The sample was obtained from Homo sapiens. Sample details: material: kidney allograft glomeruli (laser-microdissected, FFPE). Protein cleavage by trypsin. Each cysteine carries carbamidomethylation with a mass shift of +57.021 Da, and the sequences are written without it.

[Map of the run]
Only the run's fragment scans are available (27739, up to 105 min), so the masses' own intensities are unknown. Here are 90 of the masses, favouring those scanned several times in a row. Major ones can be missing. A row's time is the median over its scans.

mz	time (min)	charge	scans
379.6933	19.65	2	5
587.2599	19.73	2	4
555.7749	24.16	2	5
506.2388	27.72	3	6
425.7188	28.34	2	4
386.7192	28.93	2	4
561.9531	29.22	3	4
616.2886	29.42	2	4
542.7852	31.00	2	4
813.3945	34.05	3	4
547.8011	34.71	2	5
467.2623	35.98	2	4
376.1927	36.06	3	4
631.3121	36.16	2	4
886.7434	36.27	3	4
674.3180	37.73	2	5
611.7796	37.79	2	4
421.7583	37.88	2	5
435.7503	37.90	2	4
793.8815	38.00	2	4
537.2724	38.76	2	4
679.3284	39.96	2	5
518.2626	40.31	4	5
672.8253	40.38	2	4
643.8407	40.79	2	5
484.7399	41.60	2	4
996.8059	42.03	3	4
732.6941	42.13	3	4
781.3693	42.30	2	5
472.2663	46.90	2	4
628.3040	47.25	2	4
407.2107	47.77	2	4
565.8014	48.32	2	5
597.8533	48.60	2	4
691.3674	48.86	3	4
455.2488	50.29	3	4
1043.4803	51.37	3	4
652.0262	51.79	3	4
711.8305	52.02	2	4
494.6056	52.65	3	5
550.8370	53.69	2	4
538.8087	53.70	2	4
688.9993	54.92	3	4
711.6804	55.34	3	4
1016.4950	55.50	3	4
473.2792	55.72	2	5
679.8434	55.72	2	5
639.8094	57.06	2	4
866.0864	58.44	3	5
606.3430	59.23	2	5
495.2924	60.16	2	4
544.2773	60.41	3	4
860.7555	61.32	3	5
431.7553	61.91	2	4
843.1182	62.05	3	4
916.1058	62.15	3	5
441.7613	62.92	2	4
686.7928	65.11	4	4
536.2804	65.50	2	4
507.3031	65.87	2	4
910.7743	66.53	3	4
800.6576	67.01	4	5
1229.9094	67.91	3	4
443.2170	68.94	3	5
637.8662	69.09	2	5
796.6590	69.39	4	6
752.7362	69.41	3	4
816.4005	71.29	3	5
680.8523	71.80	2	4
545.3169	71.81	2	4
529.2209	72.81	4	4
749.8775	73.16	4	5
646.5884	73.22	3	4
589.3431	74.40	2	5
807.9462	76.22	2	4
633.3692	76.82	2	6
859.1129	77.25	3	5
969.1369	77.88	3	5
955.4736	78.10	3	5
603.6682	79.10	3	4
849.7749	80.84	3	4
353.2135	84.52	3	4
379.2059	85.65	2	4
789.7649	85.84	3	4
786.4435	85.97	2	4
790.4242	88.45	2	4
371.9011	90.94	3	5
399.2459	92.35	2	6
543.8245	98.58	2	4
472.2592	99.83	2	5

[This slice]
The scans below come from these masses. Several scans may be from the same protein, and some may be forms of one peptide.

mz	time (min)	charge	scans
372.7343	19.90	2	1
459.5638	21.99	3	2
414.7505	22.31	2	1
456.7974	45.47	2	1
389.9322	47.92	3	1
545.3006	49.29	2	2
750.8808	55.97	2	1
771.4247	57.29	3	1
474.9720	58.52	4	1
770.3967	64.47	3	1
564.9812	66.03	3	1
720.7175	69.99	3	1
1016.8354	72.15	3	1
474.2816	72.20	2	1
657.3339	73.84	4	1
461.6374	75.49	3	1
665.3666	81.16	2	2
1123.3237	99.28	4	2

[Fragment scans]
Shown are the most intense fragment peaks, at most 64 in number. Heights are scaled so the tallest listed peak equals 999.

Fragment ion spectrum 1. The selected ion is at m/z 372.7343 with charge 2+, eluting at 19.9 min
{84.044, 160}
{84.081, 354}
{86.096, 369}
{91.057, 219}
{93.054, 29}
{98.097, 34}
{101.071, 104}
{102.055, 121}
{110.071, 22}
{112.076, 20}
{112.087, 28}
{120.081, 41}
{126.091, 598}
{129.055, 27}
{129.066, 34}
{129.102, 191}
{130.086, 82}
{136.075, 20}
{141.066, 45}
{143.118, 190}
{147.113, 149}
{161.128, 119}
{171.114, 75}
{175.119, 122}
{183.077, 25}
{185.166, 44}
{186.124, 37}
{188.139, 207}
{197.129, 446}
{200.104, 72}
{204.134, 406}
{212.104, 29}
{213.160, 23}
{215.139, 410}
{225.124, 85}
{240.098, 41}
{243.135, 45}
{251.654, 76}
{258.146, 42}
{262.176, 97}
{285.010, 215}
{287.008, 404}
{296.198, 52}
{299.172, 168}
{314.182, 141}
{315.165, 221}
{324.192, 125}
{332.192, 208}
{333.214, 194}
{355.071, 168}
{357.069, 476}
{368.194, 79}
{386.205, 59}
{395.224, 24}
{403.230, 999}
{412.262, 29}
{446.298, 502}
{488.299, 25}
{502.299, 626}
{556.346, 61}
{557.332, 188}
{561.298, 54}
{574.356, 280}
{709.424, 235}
Peak identities: {"y4": 446.298, "y4-NH3²⁺": 215.139, "imm(L/I)": 86.096, "imm(K-NH3)": 84.081, "y5": 574.356, "y1-H2O": 129.102, "a2": 143.118, "y5-NH3": 557.332, "b3": 299.172, "imm(Q-NH3)": 84.044, "y1": 147.113, "imm(Q)": 101.071, "y1-NH3": 130.086, "b4-H2O": 368.194, "b2": 171.114, "y5-H2O": 556.346, "b4": 386.205}
Best candidate: IGQSLVK [80%]; none of these [20%]
Source protein: Huntingtin-associated protein 1 (HAP1, P54257), if the peptide is right

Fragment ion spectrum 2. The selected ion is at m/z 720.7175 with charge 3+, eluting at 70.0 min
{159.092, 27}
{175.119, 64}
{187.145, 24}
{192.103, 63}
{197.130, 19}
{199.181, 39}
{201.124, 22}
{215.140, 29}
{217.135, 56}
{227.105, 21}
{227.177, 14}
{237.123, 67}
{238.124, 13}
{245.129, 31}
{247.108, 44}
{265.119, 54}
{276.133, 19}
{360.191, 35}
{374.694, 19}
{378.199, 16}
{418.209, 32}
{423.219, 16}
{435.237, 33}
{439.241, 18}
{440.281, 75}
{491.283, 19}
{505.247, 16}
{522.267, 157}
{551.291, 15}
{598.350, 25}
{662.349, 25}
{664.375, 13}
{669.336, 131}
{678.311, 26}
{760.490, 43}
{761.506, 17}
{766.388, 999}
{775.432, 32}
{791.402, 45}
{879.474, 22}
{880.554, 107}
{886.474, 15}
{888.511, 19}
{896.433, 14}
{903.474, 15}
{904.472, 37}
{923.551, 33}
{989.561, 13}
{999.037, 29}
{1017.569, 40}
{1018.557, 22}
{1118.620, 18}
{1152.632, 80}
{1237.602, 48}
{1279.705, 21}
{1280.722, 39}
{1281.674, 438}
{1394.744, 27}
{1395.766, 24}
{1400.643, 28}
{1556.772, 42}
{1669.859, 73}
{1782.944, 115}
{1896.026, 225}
Peak identities: {"y6": 766.388, "b11": 1281.674, "y16": 1896.026, "y4": 522.267, "y5": 669.336, "y15": 1782.944, "b10": 1152.632, "y14": 1669.859, "a2": 237.123, "y1": 175.119, "internal-PF-CO": 217.135, "b2": 265.119, "y11": 1237.602, "b2-H2O": 247.108, "b6": 760.490, "y13": 1556.772, "internal-IL-CO": 199.181, "b3-H2O": 360.191, "y3": 435.237, "b7": 923.551, "y3-NH3": 418.209, "internal-PF": 245.129, "y17²⁺": 999.037, "internal-TI": 215.140, "y12": 1400.643, "b12": 1394.744, "internal-TI-CO": 187.145, "y7": 879.474, "y6-H2O²⁺": 374.694, "internal-TI-H2O": 197.130, "b4": 491.283, "b3": 378.199, "y4-NH3": 505.247, "b16-NH3²⁺": 903.474, "internal-IL": 227.177, "a2+i": 238.124}
Best candidate: YTILIK[+28.0313]YGGDEIPFSPYR [90%]
Source protein: Filamin-A (FLNA, P21333)

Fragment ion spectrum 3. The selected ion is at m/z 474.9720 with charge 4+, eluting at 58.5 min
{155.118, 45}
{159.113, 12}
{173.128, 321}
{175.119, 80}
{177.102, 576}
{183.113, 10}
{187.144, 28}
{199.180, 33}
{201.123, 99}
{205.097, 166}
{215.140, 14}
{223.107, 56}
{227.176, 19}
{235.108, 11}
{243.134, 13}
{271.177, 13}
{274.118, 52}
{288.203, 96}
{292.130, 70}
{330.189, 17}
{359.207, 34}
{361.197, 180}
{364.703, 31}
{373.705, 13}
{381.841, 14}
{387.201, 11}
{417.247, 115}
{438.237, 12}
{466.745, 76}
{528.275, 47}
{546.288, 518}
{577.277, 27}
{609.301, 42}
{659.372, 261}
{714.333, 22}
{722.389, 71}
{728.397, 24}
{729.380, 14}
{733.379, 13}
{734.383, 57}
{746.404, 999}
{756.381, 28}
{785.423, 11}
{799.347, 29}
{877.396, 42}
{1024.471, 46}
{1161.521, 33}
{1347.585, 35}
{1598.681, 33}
Peak identities: {"a2": 173.128, "y2": 361.197, "b2": 201.123, "y1": 175.119, "y7": 1024.471, "y6": 877.396, "y10": 1347.585, "y8": 1161.521, "y12²⁺": 799.347, "y4": 577.277, "y5": 714.333, "b2-H2O": 183.113}
Best candidate: SIVSYADHFYHTDWR [99%]
Source protein: Nidogen-2 (NID2, Q14112)

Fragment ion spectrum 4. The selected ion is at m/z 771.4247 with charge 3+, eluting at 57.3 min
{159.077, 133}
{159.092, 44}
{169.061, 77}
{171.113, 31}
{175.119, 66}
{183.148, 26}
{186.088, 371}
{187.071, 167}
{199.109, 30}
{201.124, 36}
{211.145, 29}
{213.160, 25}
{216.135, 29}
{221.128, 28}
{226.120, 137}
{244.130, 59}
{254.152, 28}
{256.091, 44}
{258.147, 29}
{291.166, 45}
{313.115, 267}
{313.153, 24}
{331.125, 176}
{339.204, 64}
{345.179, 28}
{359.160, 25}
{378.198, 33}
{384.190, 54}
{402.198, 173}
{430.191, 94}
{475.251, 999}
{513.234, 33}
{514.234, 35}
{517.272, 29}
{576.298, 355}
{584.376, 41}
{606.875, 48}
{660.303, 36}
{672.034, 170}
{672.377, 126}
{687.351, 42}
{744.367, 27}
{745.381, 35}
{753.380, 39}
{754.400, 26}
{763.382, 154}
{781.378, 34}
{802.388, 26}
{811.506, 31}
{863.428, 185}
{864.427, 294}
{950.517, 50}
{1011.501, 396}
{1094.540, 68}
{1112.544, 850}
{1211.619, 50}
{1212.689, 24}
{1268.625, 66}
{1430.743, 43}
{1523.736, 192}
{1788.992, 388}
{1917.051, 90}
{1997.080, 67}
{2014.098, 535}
Peak identities: {"y19": 2014.098, "y17": 1788.992, "b2": 186.088, "y18": 1917.051, "b2-NH3": 169.061, "y19-NH3": 1997.080, "internal-LPQ": 339.204, "y18-NH3²⁺": 950.517, "y12²⁺": 606.875, "b13": 1430.743, "internal-PQSFQV": 687.351, "y5": 584.376, "y8": 811.506, "internal-PQS": 313.153}
Best candidate: ANLPQSFQVDTSK[+14.0157]AGVAPLQVK [35%]; none of these [65%]
Source protein: Filamin-A (FLNA, P21333), if the peptide is right

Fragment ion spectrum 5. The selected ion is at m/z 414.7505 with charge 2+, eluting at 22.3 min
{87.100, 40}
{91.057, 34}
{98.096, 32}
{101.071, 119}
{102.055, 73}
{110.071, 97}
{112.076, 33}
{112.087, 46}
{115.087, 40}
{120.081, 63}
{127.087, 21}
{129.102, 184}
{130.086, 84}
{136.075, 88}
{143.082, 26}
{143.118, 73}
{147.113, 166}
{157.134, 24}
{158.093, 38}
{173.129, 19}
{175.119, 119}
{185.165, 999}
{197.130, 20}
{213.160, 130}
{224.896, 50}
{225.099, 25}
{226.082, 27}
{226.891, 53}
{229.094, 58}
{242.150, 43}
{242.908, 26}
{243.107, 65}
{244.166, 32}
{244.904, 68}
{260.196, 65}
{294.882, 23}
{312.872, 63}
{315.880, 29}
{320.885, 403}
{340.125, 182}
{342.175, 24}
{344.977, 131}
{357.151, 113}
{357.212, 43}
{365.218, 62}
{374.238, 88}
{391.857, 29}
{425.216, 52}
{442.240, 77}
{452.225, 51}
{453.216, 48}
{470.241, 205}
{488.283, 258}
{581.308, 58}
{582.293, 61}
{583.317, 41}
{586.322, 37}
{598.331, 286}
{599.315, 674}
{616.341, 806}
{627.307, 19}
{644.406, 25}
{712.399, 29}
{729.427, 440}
Peak identities: {"a2": 185.165, "y5": 616.341, "y5-NH3": 599.315, "y6": 729.427, "y4": 488.283, "y1-H2O": 129.102, "y1": 147.113, "b2": 213.160, "imm(Q)": 101.071, "internal-QNN": 357.151, "y3": 374.238, "y1-NH3": 130.086, "internal-QN": 243.107, "y2": 260.196, "y6²⁺": 365.218, "internal-NN": 229.094, "y3-NH3": 357.212, "internal-IQ": 242.150, "y6-NH3": 712.399, "internal-NNL": 342.175}
Best candidate: VIQNNLK [99%]
Source protein: Nidogen-2 (NID2, Q14112)

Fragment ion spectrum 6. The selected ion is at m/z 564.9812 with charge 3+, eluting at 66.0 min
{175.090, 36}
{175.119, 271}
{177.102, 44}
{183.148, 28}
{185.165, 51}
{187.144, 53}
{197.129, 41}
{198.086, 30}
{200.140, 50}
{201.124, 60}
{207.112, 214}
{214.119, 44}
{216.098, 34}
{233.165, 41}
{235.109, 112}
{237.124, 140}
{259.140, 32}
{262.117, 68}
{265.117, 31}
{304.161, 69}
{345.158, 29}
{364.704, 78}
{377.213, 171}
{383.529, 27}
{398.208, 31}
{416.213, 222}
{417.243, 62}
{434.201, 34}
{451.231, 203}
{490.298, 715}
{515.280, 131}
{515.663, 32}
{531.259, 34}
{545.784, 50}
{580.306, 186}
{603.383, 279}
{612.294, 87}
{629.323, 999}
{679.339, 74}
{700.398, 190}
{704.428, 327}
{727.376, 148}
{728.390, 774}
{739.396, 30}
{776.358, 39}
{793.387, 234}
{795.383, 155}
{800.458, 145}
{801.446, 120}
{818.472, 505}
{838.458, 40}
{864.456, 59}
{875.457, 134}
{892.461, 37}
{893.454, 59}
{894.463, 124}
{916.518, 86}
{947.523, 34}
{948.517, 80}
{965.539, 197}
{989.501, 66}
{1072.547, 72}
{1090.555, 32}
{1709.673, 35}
Peak identities: {"b6": 629.323, "b7": 728.390, "y4": 490.298, "y7": 818.472, "y6": 704.428, "y5": 603.383, "y1": 175.119, "b4": 416.213, "y8": 965.539, "a7": 700.398, "y3": 377.213, "y7-H2O": 800.458, "b8": 875.457, "b5": 515.280, "y7-NH3": 801.446, "b6-NH3": 612.294, "y8-NH3": 948.517, "b7²⁺": 364.704, "b10-H2O": 1072.547, "internal-FN": 262.117, "b9": 989.501, "b2": 200.140, "b10²⁺": 545.784, "internal-VN": 214.119, "internal-NT": 216.098, "y8-H2O": 947.523, "b10": 1090.555, "y2-NH3": 259.140, "b4-H2O": 398.208, "internal-NT-H2O": 198.086}
Best candidate: K[+14.0157]GTDVNVFNTILTTR [85%]; none of these [15%]
Source protein: Annexin A1 (ANXA1, P04083)

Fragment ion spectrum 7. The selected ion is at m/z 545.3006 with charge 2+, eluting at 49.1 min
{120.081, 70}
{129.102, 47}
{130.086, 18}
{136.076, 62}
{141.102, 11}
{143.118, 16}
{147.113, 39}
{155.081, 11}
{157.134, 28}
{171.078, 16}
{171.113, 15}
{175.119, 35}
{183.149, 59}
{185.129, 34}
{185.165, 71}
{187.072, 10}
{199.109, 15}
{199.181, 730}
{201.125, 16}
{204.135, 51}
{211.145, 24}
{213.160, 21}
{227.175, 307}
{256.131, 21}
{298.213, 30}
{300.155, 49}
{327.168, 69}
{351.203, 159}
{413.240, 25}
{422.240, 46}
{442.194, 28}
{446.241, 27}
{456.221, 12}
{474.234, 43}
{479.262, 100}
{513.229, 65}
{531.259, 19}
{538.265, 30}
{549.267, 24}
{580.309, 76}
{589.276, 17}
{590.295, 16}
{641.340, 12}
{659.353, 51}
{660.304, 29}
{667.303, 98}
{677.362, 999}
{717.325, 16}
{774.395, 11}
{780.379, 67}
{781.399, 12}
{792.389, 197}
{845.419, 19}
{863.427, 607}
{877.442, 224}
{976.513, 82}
Peak identities: {"y7": 677.362, "a2": 199.181, "y9": 863.427, "b2": 227.175, "y8": 792.389, "y3": 351.203, "y5": 479.262, "y10": 976.513, "y6": 580.309, "imm(F)": 120.081, "internal-PTGA": 327.168, "y7-H2O": 659.353, "y2": 204.135, "internal-LAD": 300.155, "y1-H2O": 129.102, "y4": 422.240, "internal-PTGAF": 474.234, "y1": 147.113, "internal-LA": 185.129, "b3": 298.213, "internal-LA-CO": 157.134, "b4": 413.240, "internal-PTG": 256.131, "y9-H2O": 845.419, "internal-PTGAFG": 531.259, "y1-NH3": 130.086, "internal-PT": 199.109, "internal-PT-CO": 171.113, "internal-AD": 187.072}
Best candidate: LLADPTGAFGK [99%]
Source protein: Peroxiredoxin-5, mitochondrial (PRDX5, P30044)

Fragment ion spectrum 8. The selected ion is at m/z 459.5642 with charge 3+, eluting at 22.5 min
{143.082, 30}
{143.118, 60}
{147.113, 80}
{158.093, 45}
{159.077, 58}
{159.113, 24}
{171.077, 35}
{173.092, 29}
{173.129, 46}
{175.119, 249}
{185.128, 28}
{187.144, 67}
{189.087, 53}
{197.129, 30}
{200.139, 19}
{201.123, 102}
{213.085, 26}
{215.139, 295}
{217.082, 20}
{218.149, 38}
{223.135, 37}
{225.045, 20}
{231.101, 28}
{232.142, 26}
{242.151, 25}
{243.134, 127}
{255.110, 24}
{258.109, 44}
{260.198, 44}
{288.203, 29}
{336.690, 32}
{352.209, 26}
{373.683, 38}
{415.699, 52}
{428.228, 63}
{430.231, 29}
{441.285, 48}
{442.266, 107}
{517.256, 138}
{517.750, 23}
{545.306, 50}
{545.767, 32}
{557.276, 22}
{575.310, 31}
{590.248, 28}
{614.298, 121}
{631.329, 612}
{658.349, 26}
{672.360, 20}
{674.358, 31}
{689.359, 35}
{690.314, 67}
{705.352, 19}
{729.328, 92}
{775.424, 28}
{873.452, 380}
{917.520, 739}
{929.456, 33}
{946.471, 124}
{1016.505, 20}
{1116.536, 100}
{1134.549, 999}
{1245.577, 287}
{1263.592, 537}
Peak identities: {"y10": 1134.549, "b6": 631.329, "y11": 1263.592, "a2": 215.139, "y11-H2O": 1245.577, "y1": 175.119, "y9²⁺": 517.256, "b2": 243.134, "y8": 946.471, "y5-NH3": 614.298, "internal-SL": 201.123, "y10-H2O": 1116.536, "y6-NH3": 729.328, "internal-TS": 189.087, "internal-SL-CO": 173.129, "y1-NH3": 158.093, "y6²⁺": 373.683, "y3²⁺": 223.135, "internal-TS-H2O": 171.077, "y4-NH3": 557.276}
Best candidate: IETSSLDGENRR [99%]
Source protein: Nidogen-2 (NID2, Q14112)

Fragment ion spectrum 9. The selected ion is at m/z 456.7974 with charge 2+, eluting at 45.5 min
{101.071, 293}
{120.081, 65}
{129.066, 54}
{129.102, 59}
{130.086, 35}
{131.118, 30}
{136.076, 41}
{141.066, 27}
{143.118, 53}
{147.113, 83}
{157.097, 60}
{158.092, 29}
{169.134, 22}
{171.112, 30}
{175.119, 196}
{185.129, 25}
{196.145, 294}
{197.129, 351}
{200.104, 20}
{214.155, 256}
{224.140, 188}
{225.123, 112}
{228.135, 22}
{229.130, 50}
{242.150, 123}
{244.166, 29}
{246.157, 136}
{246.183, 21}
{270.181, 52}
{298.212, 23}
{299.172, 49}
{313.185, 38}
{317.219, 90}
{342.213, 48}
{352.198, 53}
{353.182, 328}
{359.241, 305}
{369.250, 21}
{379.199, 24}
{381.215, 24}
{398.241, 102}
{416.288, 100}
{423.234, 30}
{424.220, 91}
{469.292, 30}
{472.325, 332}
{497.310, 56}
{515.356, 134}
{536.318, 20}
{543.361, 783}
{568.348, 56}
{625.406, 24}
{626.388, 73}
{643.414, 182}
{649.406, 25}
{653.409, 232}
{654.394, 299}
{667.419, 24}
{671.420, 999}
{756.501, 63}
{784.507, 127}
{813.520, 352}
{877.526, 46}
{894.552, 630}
Peak identities: {"y8": 813.520, "imm(Q)": 101.071, "y6": 643.414, "y5": 515.356, "b4": 398.241, "y4": 416.288, "y3": 317.219, "y1": 147.113, "y6-NH3": 626.388, "y7": 756.501, "b2": 157.097, "a2": 129.102, "b5": 497.310, "b3": 270.181, "y1-NH3": 130.086, "b7-H2O": 649.406, "b7": 667.419, "b4-NH3": 381.215, "y2": 246.183}
Best candidate: VGLQVVAVK [99%]
Source protein: 60 kDa heat shock protein, mitochondrial (HSPD1, P10809)
Likely also present: QLQALLAR [z=2] - y1 175.119, b2 242.150, y2 246.157, y3 359.241, y4 472.325, y5 543.361, y6 671.420, y7 784.507

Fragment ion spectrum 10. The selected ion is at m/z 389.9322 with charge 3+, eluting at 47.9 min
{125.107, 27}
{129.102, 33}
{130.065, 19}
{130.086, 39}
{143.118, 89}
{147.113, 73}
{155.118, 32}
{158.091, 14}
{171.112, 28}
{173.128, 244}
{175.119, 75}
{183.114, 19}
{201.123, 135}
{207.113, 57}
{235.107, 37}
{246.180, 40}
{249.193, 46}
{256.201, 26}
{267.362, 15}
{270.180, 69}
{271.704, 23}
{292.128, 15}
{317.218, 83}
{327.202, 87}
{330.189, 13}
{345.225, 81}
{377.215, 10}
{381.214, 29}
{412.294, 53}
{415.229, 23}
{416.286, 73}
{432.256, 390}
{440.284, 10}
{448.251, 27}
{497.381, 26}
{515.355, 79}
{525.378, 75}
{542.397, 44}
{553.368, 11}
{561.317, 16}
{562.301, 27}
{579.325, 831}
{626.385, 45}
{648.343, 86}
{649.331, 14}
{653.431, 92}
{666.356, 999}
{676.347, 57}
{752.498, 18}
Compared with scan 9, the neutral mass is about 255.19 Da heavier. Recurring here: scan 9's y1, y2, y3, y4 and y5. Moved by the same mass: that scan's b2 to 412.294 (b4 here), b3 to 525.378 (b5 here), b4 to 653.431 (b6 here), b5 to 752.498 (b7 here).
Peak identities: {"b6": 653.431, "y3": 317.218, "y5": 515.355, "b5": 525.378, "y1": 147.113, "y4": 416.286, "b4": 412.294, "y6-NH3": 626.385, "y2": 246.180, "y1-NH3": 130.086, "y1-H2O": 129.102, "b2": 256.201, "a5": 497.381, "b7": 752.498}
Best candidate: LK[+14.0157]VGLQVVAVK [85%]; none of these [15%]
Source protein: 60 kDa heat shock protein, mitochondrial (HSPD1, P10809)

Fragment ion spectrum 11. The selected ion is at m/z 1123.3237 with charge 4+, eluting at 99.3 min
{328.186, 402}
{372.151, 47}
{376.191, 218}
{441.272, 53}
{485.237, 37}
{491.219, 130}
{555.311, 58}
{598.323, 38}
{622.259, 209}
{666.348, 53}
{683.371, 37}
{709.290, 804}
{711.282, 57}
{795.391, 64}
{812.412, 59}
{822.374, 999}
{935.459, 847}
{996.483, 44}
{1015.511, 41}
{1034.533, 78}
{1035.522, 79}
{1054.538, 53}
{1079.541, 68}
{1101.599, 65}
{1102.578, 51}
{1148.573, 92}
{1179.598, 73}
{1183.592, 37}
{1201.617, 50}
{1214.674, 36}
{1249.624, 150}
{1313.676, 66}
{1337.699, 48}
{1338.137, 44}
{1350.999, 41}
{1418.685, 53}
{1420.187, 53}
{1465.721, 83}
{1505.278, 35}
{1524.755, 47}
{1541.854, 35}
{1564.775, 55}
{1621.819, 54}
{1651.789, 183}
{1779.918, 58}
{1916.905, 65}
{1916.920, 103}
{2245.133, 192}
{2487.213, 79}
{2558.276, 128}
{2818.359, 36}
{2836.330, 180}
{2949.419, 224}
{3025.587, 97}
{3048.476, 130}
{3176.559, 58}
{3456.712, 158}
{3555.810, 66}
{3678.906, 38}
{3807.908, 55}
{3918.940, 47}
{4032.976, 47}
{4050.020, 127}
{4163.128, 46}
Peak identities: {"y7": 822.374, "y8": 935.459, "y6": 709.290, "b3": 328.186, "y26": 2949.419, "y3": 376.191, "y5": 622.259, "y15": 1651.789, "y25": 2836.330, "b30": 3456.712, "y11": 1249.624, "y4": 491.219, "y27": 3048.476, "y23": 2558.276, "y35": 4050.020, "y17": 1916.920, "b26": 3025.587, "y10": 1148.573, "y13": 1465.721, "y22": 2487.213, "y9": 1034.533, "y21²⁺": 1179.598, "y19²⁺": 1079.541, "b31": 3555.810, "b7-NH3": 795.391, "b7": 812.412, "b5": 555.311, "y28": 3176.559, "y14": 1564.775, "y33": 3807.908, "b9": 1054.538, "b4": 441.272, "y25²⁺": 1418.685, "b6-NH3": 666.348, "b10": 1201.617, "internal-NQE": 372.151, "y27²⁺": 1524.755, "y34-NH3": 3918.940, "y35-NH3": 4032.976, "y36": 4163.128, "y18²⁺": 1015.511, "y32": 3678.906, "b6": 683.371, "internal-LNQE": 485.237, "b10-H2O": 1183.592, "y25-H2O": 2818.359, "b13": 1541.854}
Best candidate: VDLLNQEIEFLKVLYDAEISQIHQSVTDTNVILSMDNSR [99%]
Source protein: Keratin, type II cytoskeletal 2 epidermal (KRT2, P35908) (or a close relative), a common contaminant

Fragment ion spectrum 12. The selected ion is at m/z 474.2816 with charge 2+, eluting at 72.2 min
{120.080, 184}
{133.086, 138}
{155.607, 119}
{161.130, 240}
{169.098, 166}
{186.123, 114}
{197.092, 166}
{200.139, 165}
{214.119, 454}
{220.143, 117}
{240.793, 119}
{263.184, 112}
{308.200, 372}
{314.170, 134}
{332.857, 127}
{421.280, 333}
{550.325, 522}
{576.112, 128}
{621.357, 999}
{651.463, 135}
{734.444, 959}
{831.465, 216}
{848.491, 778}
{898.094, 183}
Peak identities: none
Best candidate: unknown

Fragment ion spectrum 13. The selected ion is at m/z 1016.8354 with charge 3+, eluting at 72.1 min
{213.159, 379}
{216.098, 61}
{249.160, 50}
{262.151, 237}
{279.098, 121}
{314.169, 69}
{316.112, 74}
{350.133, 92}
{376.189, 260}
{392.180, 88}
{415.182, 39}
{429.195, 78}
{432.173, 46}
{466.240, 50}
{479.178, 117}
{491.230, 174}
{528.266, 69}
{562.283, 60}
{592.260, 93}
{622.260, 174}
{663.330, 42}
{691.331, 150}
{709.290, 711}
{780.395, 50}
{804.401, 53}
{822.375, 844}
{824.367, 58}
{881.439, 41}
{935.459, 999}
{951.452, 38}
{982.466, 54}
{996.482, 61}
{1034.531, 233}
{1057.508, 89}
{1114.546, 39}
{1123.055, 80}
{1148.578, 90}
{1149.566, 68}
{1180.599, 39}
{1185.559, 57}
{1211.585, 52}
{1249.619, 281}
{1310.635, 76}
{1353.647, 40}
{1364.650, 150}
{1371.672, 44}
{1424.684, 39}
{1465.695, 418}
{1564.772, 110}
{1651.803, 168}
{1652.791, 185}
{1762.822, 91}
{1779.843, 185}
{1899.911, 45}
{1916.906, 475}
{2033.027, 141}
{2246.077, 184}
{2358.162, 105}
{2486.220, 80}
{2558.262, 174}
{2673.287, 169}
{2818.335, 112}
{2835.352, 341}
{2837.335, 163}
Relative to scan 11, the neutral mass is about 1441.78 Da lighter. Recurring here: that scan's y8, y9, y10, y11, y13, y14, y15 and y17.
Peak identities: {"y8": 935.459, "y7": 822.375, "y6": 709.290, "y17": 1916.906, "y13": 1465.695, "b2": 213.159, "y11": 1249.619, "y3": 376.189, "y2": 262.151, "y9": 1034.531, "y16": 1779.843, "b23": 2558.262, "y4": 491.230, "y5": 622.260, "b24": 2673.287, "y15": 1651.803, "b6": 691.331, "y12": 1364.650, "internal-YD": 279.098, "internal-YDAE": 479.178, "y25-H2O": 2818.335, "y14": 1564.772, "y21": 2358.162, "internal-YDA": 350.133, "y16-NH3": 1762.822, "y10": 1148.578, "b19²⁺": 1057.508, "internal-LYD": 392.180, "y20²⁺": 1123.055, "internal-DAEI": 429.195, "internal-DAE": 316.112, "internal-AEI": 314.169, "internal-SQ": 216.098, "b5": 562.283, "b7": 804.401, "internal-SQIH": 466.240, "internal-TDTN": 432.173, "y17-NH3": 1899.911, "a6": 663.330, "y16-H2O²⁺": 881.439, "y20-NH3²⁺": 1114.546}
Best candidate: VLYDAEISQIHQSVTDTNVILSMDNSR [99%]
Source protein: Keratin, type II cytoskeletal 2 epidermal (KRT2, P35908) (or a close relative), a common contaminant

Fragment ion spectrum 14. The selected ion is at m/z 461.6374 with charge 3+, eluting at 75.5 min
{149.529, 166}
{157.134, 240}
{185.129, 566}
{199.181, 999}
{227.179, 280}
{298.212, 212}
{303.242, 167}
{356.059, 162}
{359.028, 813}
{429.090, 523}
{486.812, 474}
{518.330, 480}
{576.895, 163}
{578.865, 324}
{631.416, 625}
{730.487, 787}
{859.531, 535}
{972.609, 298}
Peak identities: {"a2": 199.181, "y6": 730.487, "y5": 631.416, "internal-IA": 185.129, "y7": 859.531, "y4": 518.330, "y8²⁺": 486.812, "y10²⁺": 578.865, "y8": 972.609, "b2": 227.179, "internal-IA-CO": 157.134, "b3": 298.212, "y2": 303.242}
Best candidate: LIALLEVLSQK[+28.0313]K [75%]; LIALLEVLSQKK[+28.0313] [10%]
Too few site-determining ions to place the modification firmly.
Source protein: Filamin-A (FLNA, P21333)

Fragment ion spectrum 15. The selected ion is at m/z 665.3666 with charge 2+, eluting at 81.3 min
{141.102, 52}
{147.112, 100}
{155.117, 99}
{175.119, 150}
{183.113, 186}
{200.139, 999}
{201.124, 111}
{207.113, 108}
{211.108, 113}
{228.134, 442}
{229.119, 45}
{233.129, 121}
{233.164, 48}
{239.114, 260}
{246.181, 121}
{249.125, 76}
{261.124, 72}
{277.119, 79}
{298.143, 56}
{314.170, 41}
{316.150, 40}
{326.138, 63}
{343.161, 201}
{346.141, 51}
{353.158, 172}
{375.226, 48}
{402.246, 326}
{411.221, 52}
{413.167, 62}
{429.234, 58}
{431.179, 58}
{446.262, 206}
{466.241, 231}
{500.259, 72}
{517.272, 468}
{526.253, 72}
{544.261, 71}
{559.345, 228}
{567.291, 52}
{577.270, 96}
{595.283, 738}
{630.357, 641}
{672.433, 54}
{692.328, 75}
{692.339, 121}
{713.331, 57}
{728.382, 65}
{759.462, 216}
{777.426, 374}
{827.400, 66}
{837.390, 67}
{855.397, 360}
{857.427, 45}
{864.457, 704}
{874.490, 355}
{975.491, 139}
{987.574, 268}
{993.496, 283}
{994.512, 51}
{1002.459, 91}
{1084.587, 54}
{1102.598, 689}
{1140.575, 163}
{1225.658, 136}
Peak identities: {"a2": 200.139, "y10": 1102.598, "b2": 228.134, "y8": 874.490, "y9": 987.574, "y5": 559.345, "y7": 759.462, "y4": 446.262, "b3": 343.161, "y2": 246.181, "b2-NH3": 211.108, "y1": 147.112, "b3-NH3": 326.138, "y4-NH3": 429.234, "internal-DLDS": 431.179, "internal-LDS-H2O": 298.143, "y10-H2O": 1084.587, "y6": 672.433, "y3": 375.226, "internal-IAE": 314.170, "internal-LDS": 316.150}
Best candidate: NLDLDSIIAEVK [99%]
Source protein: Keratin, type II cytoskeletal 2 epidermal (KRT2, P35908) (or a close relative), a common contaminant

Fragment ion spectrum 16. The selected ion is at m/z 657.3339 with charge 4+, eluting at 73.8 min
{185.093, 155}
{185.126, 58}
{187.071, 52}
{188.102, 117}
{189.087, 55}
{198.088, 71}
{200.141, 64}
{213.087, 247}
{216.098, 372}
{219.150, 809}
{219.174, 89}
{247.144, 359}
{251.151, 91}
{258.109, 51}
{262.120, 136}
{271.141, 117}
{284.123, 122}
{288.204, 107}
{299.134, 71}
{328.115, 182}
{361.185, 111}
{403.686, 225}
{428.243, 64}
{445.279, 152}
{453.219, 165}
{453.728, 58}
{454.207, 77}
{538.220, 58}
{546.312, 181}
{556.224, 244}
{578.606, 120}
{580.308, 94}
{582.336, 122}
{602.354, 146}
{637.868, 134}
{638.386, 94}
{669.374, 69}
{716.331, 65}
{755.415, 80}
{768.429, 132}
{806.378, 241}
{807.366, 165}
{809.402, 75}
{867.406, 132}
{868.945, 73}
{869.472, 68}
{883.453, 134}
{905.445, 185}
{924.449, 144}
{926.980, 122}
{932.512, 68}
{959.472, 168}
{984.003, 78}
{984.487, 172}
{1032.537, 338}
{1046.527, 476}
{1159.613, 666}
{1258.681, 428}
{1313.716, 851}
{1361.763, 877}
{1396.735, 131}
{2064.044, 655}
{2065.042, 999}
Peak identities: {"y18+i": 2065.042, "a2": 219.150, "y10": 1159.613, "y18": 2064.044, "y9": 1046.527, "y11": 1258.681, "b2": 247.144, "y18²⁺": 1032.537, "internal-PDDLD": 556.224, "internal-PDD": 328.115, "y4": 445.279, "y8": 883.453, "y7": 768.429, "y5": 582.336, "b3": 361.185, "y10²⁺": 580.308, "y17²⁺": 984.003, "y6": 669.374, "y2-H2O": 200.141, "y4-NH3": 428.243}
Best candidate: VFNTTPDDLDLHVIYDVSHNIAK [99%]
Source protein: RNA-splicing ligase RtcB homolog (RTCB, Q9Y3I0)

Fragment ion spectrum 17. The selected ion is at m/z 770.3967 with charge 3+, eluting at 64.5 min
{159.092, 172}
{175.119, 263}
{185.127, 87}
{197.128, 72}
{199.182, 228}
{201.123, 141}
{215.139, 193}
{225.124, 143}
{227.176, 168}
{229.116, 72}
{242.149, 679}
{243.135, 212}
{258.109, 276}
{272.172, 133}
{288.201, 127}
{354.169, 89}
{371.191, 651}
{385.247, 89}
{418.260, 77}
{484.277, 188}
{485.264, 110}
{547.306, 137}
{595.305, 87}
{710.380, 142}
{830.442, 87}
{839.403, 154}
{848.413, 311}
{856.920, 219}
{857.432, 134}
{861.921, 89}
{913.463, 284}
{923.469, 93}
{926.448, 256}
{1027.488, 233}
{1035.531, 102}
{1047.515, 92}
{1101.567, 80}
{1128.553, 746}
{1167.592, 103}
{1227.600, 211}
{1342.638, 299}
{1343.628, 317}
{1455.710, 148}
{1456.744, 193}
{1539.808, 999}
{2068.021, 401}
Peak identities: {"y9": 1128.553, "b2": 242.149, "b3": 371.191, "y17": 2068.021, "y14-NH3²⁺": 848.413, "y11": 1342.638, "y15²⁺": 913.463, "internal-QE": 258.109, "y7": 926.448, "y8": 1027.488, "internal-II-CO": 199.182, "y14²⁺": 856.920, "internal-EI": 243.135, "y10": 1227.600, "internal-EI-CO": 215.139, "b4": 484.277, "internal-II": 227.176, "y6": 839.403, "y12": 1455.710, "b2-NH3": 225.124, "y5": 710.380, "y3-NH3²⁺": 201.123, "y4": 547.306, "b3-NH3": 354.169, "y3": 418.260, "internal-LD": 229.116}
Best candidate: IQEIIEQLDVTTSEYEK[+14.0157]EK [65%]; IQEIIEQLDVTTSEYEKE[+14.0157]K [15%]; IQEIIEQLDVTTSEYEKEK[+14.0157] [5%]
Too few site-determining ions to place the modification firmly.
Source protein: 60 kDa heat shock protein, mitochondrial (HSPD1, P10809)

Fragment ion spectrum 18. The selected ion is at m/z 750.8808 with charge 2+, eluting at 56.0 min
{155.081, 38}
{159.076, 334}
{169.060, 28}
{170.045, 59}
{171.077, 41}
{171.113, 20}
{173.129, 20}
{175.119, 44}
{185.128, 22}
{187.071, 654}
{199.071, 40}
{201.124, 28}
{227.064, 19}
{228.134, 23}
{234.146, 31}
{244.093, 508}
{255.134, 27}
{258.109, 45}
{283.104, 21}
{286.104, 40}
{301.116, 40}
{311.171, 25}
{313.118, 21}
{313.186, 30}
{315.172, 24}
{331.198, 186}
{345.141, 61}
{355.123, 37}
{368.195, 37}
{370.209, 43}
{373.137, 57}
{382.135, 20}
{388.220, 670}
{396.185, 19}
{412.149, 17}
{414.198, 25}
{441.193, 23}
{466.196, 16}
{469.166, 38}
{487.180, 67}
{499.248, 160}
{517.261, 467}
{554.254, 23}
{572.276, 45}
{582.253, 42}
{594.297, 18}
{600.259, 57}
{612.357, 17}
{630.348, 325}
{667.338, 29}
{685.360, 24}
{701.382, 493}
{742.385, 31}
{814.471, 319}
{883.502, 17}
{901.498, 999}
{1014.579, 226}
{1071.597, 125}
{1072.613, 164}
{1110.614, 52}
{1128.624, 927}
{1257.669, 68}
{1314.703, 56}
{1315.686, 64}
Peak identities: {"y9": 901.498, "y12": 1128.624, "y4": 388.220, "b2": 187.071, "b3": 244.093, "y7": 701.382, "y5": 517.261, "a2": 159.076, "y6": 630.348, "y8": 814.471, "y10": 1014.579, "y3": 331.198, "y5-H2O": 499.248, "y11": 1071.597, "y13": 1257.669, "b6": 487.180, "a4": 345.141, "b7": 600.259, "b4": 373.137, "y14": 1314.703, "y12-H2O": 1110.614, "internal-AGE": 258.109, "y4-H2O": 370.209, "b7-H2O": 582.253, "internal-GEGG": 301.116, "internal-GP": 155.081, "b6-H2O": 469.166, "b4-H2O": 355.123, "y2": 234.146, "y3-H2O": 313.186, "b2-H2O": 169.060, "internal-LS": 201.124, "internal-GGL": 228.134, "internal-LA": 185.128, "internal-GL": 171.113, "internal-LS-CO": 173.129, "b5-H2O": 412.149, "y9-H2O": 883.502}
Best candidate: DAGEGGLSLAIEGPSK [99%]
Source protein: Filamin-A (FLNA, P21333)

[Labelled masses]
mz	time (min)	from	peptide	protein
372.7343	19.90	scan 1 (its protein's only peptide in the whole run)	IGQSLVK (uncertain)	HAP1, if the peptide is right (rests on one peptide)
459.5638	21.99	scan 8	IETSSLDGENRR	NID2
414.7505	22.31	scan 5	VIQNNLK	NID2
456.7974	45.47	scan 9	VGLQVVAVK	HSPD1
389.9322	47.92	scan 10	LK[+14.0157]VGLQVVAVK	HSPD1
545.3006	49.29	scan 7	LLADPTGAFGK	PRDX5
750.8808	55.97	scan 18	DAGEGGLSLAIEGPSK	FLNA
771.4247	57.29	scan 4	ANLPQSFQVDTSK[+14.0157]AGVAPLQVK (only a guess)	FLNA, if the peptide is right
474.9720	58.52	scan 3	SIVSYADHFYHTDWR	NID2
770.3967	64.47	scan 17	IQEIIEQLDVTTSEYEK[+14.0157]EK (site uncertain)	HSPD1
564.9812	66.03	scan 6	K[+14.0157]GTDVNVFNTILTTR	ANXA1
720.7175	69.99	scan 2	YTILIK[+28.0313]YGGDEIPFSPYR	FLNA
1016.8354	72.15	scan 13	VLYDAEISQIHQSVTDTNVILSMDNSR	KRT2 (or a close relative), a contaminant
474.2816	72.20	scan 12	unlabelled	-
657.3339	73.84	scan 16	VFNTTPDDLDLHVIYDVSHNIAK	RTCB
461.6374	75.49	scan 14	LIALLEVLSQK[+28.0313]K (site uncertain)	FLNA
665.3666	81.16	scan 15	NLDLDSIIAEVK	KRT2 (or a close relative), a contaminant
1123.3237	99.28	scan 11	VDLLNQEIEFLKVLYDAEISQIHQSVTDTNVILSMDNSR	KRT2 (or a close relative), a contaminant

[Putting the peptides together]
- Scans 2, 14 and 18: 3 peptides of Filamin-A (FLNA, P21333). These scans cover residues 77-88, 1616-1633 and 1892-1907 of its 2647 residues. Scan 4 may belong here too.
- Scans 3, 5 and 8: 3 peptides of Nidogen-2 (NID2, Q14112). These scans cover residues 1255-1266, 1310-1316 and 1320-1334 of its 1375 residues.
- Scans 9, 10 and 17: 3 peptides of 60 kDa heat shock protein, mitochondrial (HSPD1, P10809). These scans cover residues 291-301 and 371-389 of its 573 residues.
- Scans 11, 13 and 15: 3 peptides of Keratin, type II cytoskeletal 2 epidermal (KRT2, P35908), a common contaminant. These scans cover residues 303-353 of its 639 residues. 1 of the peptides could also come from a close relative.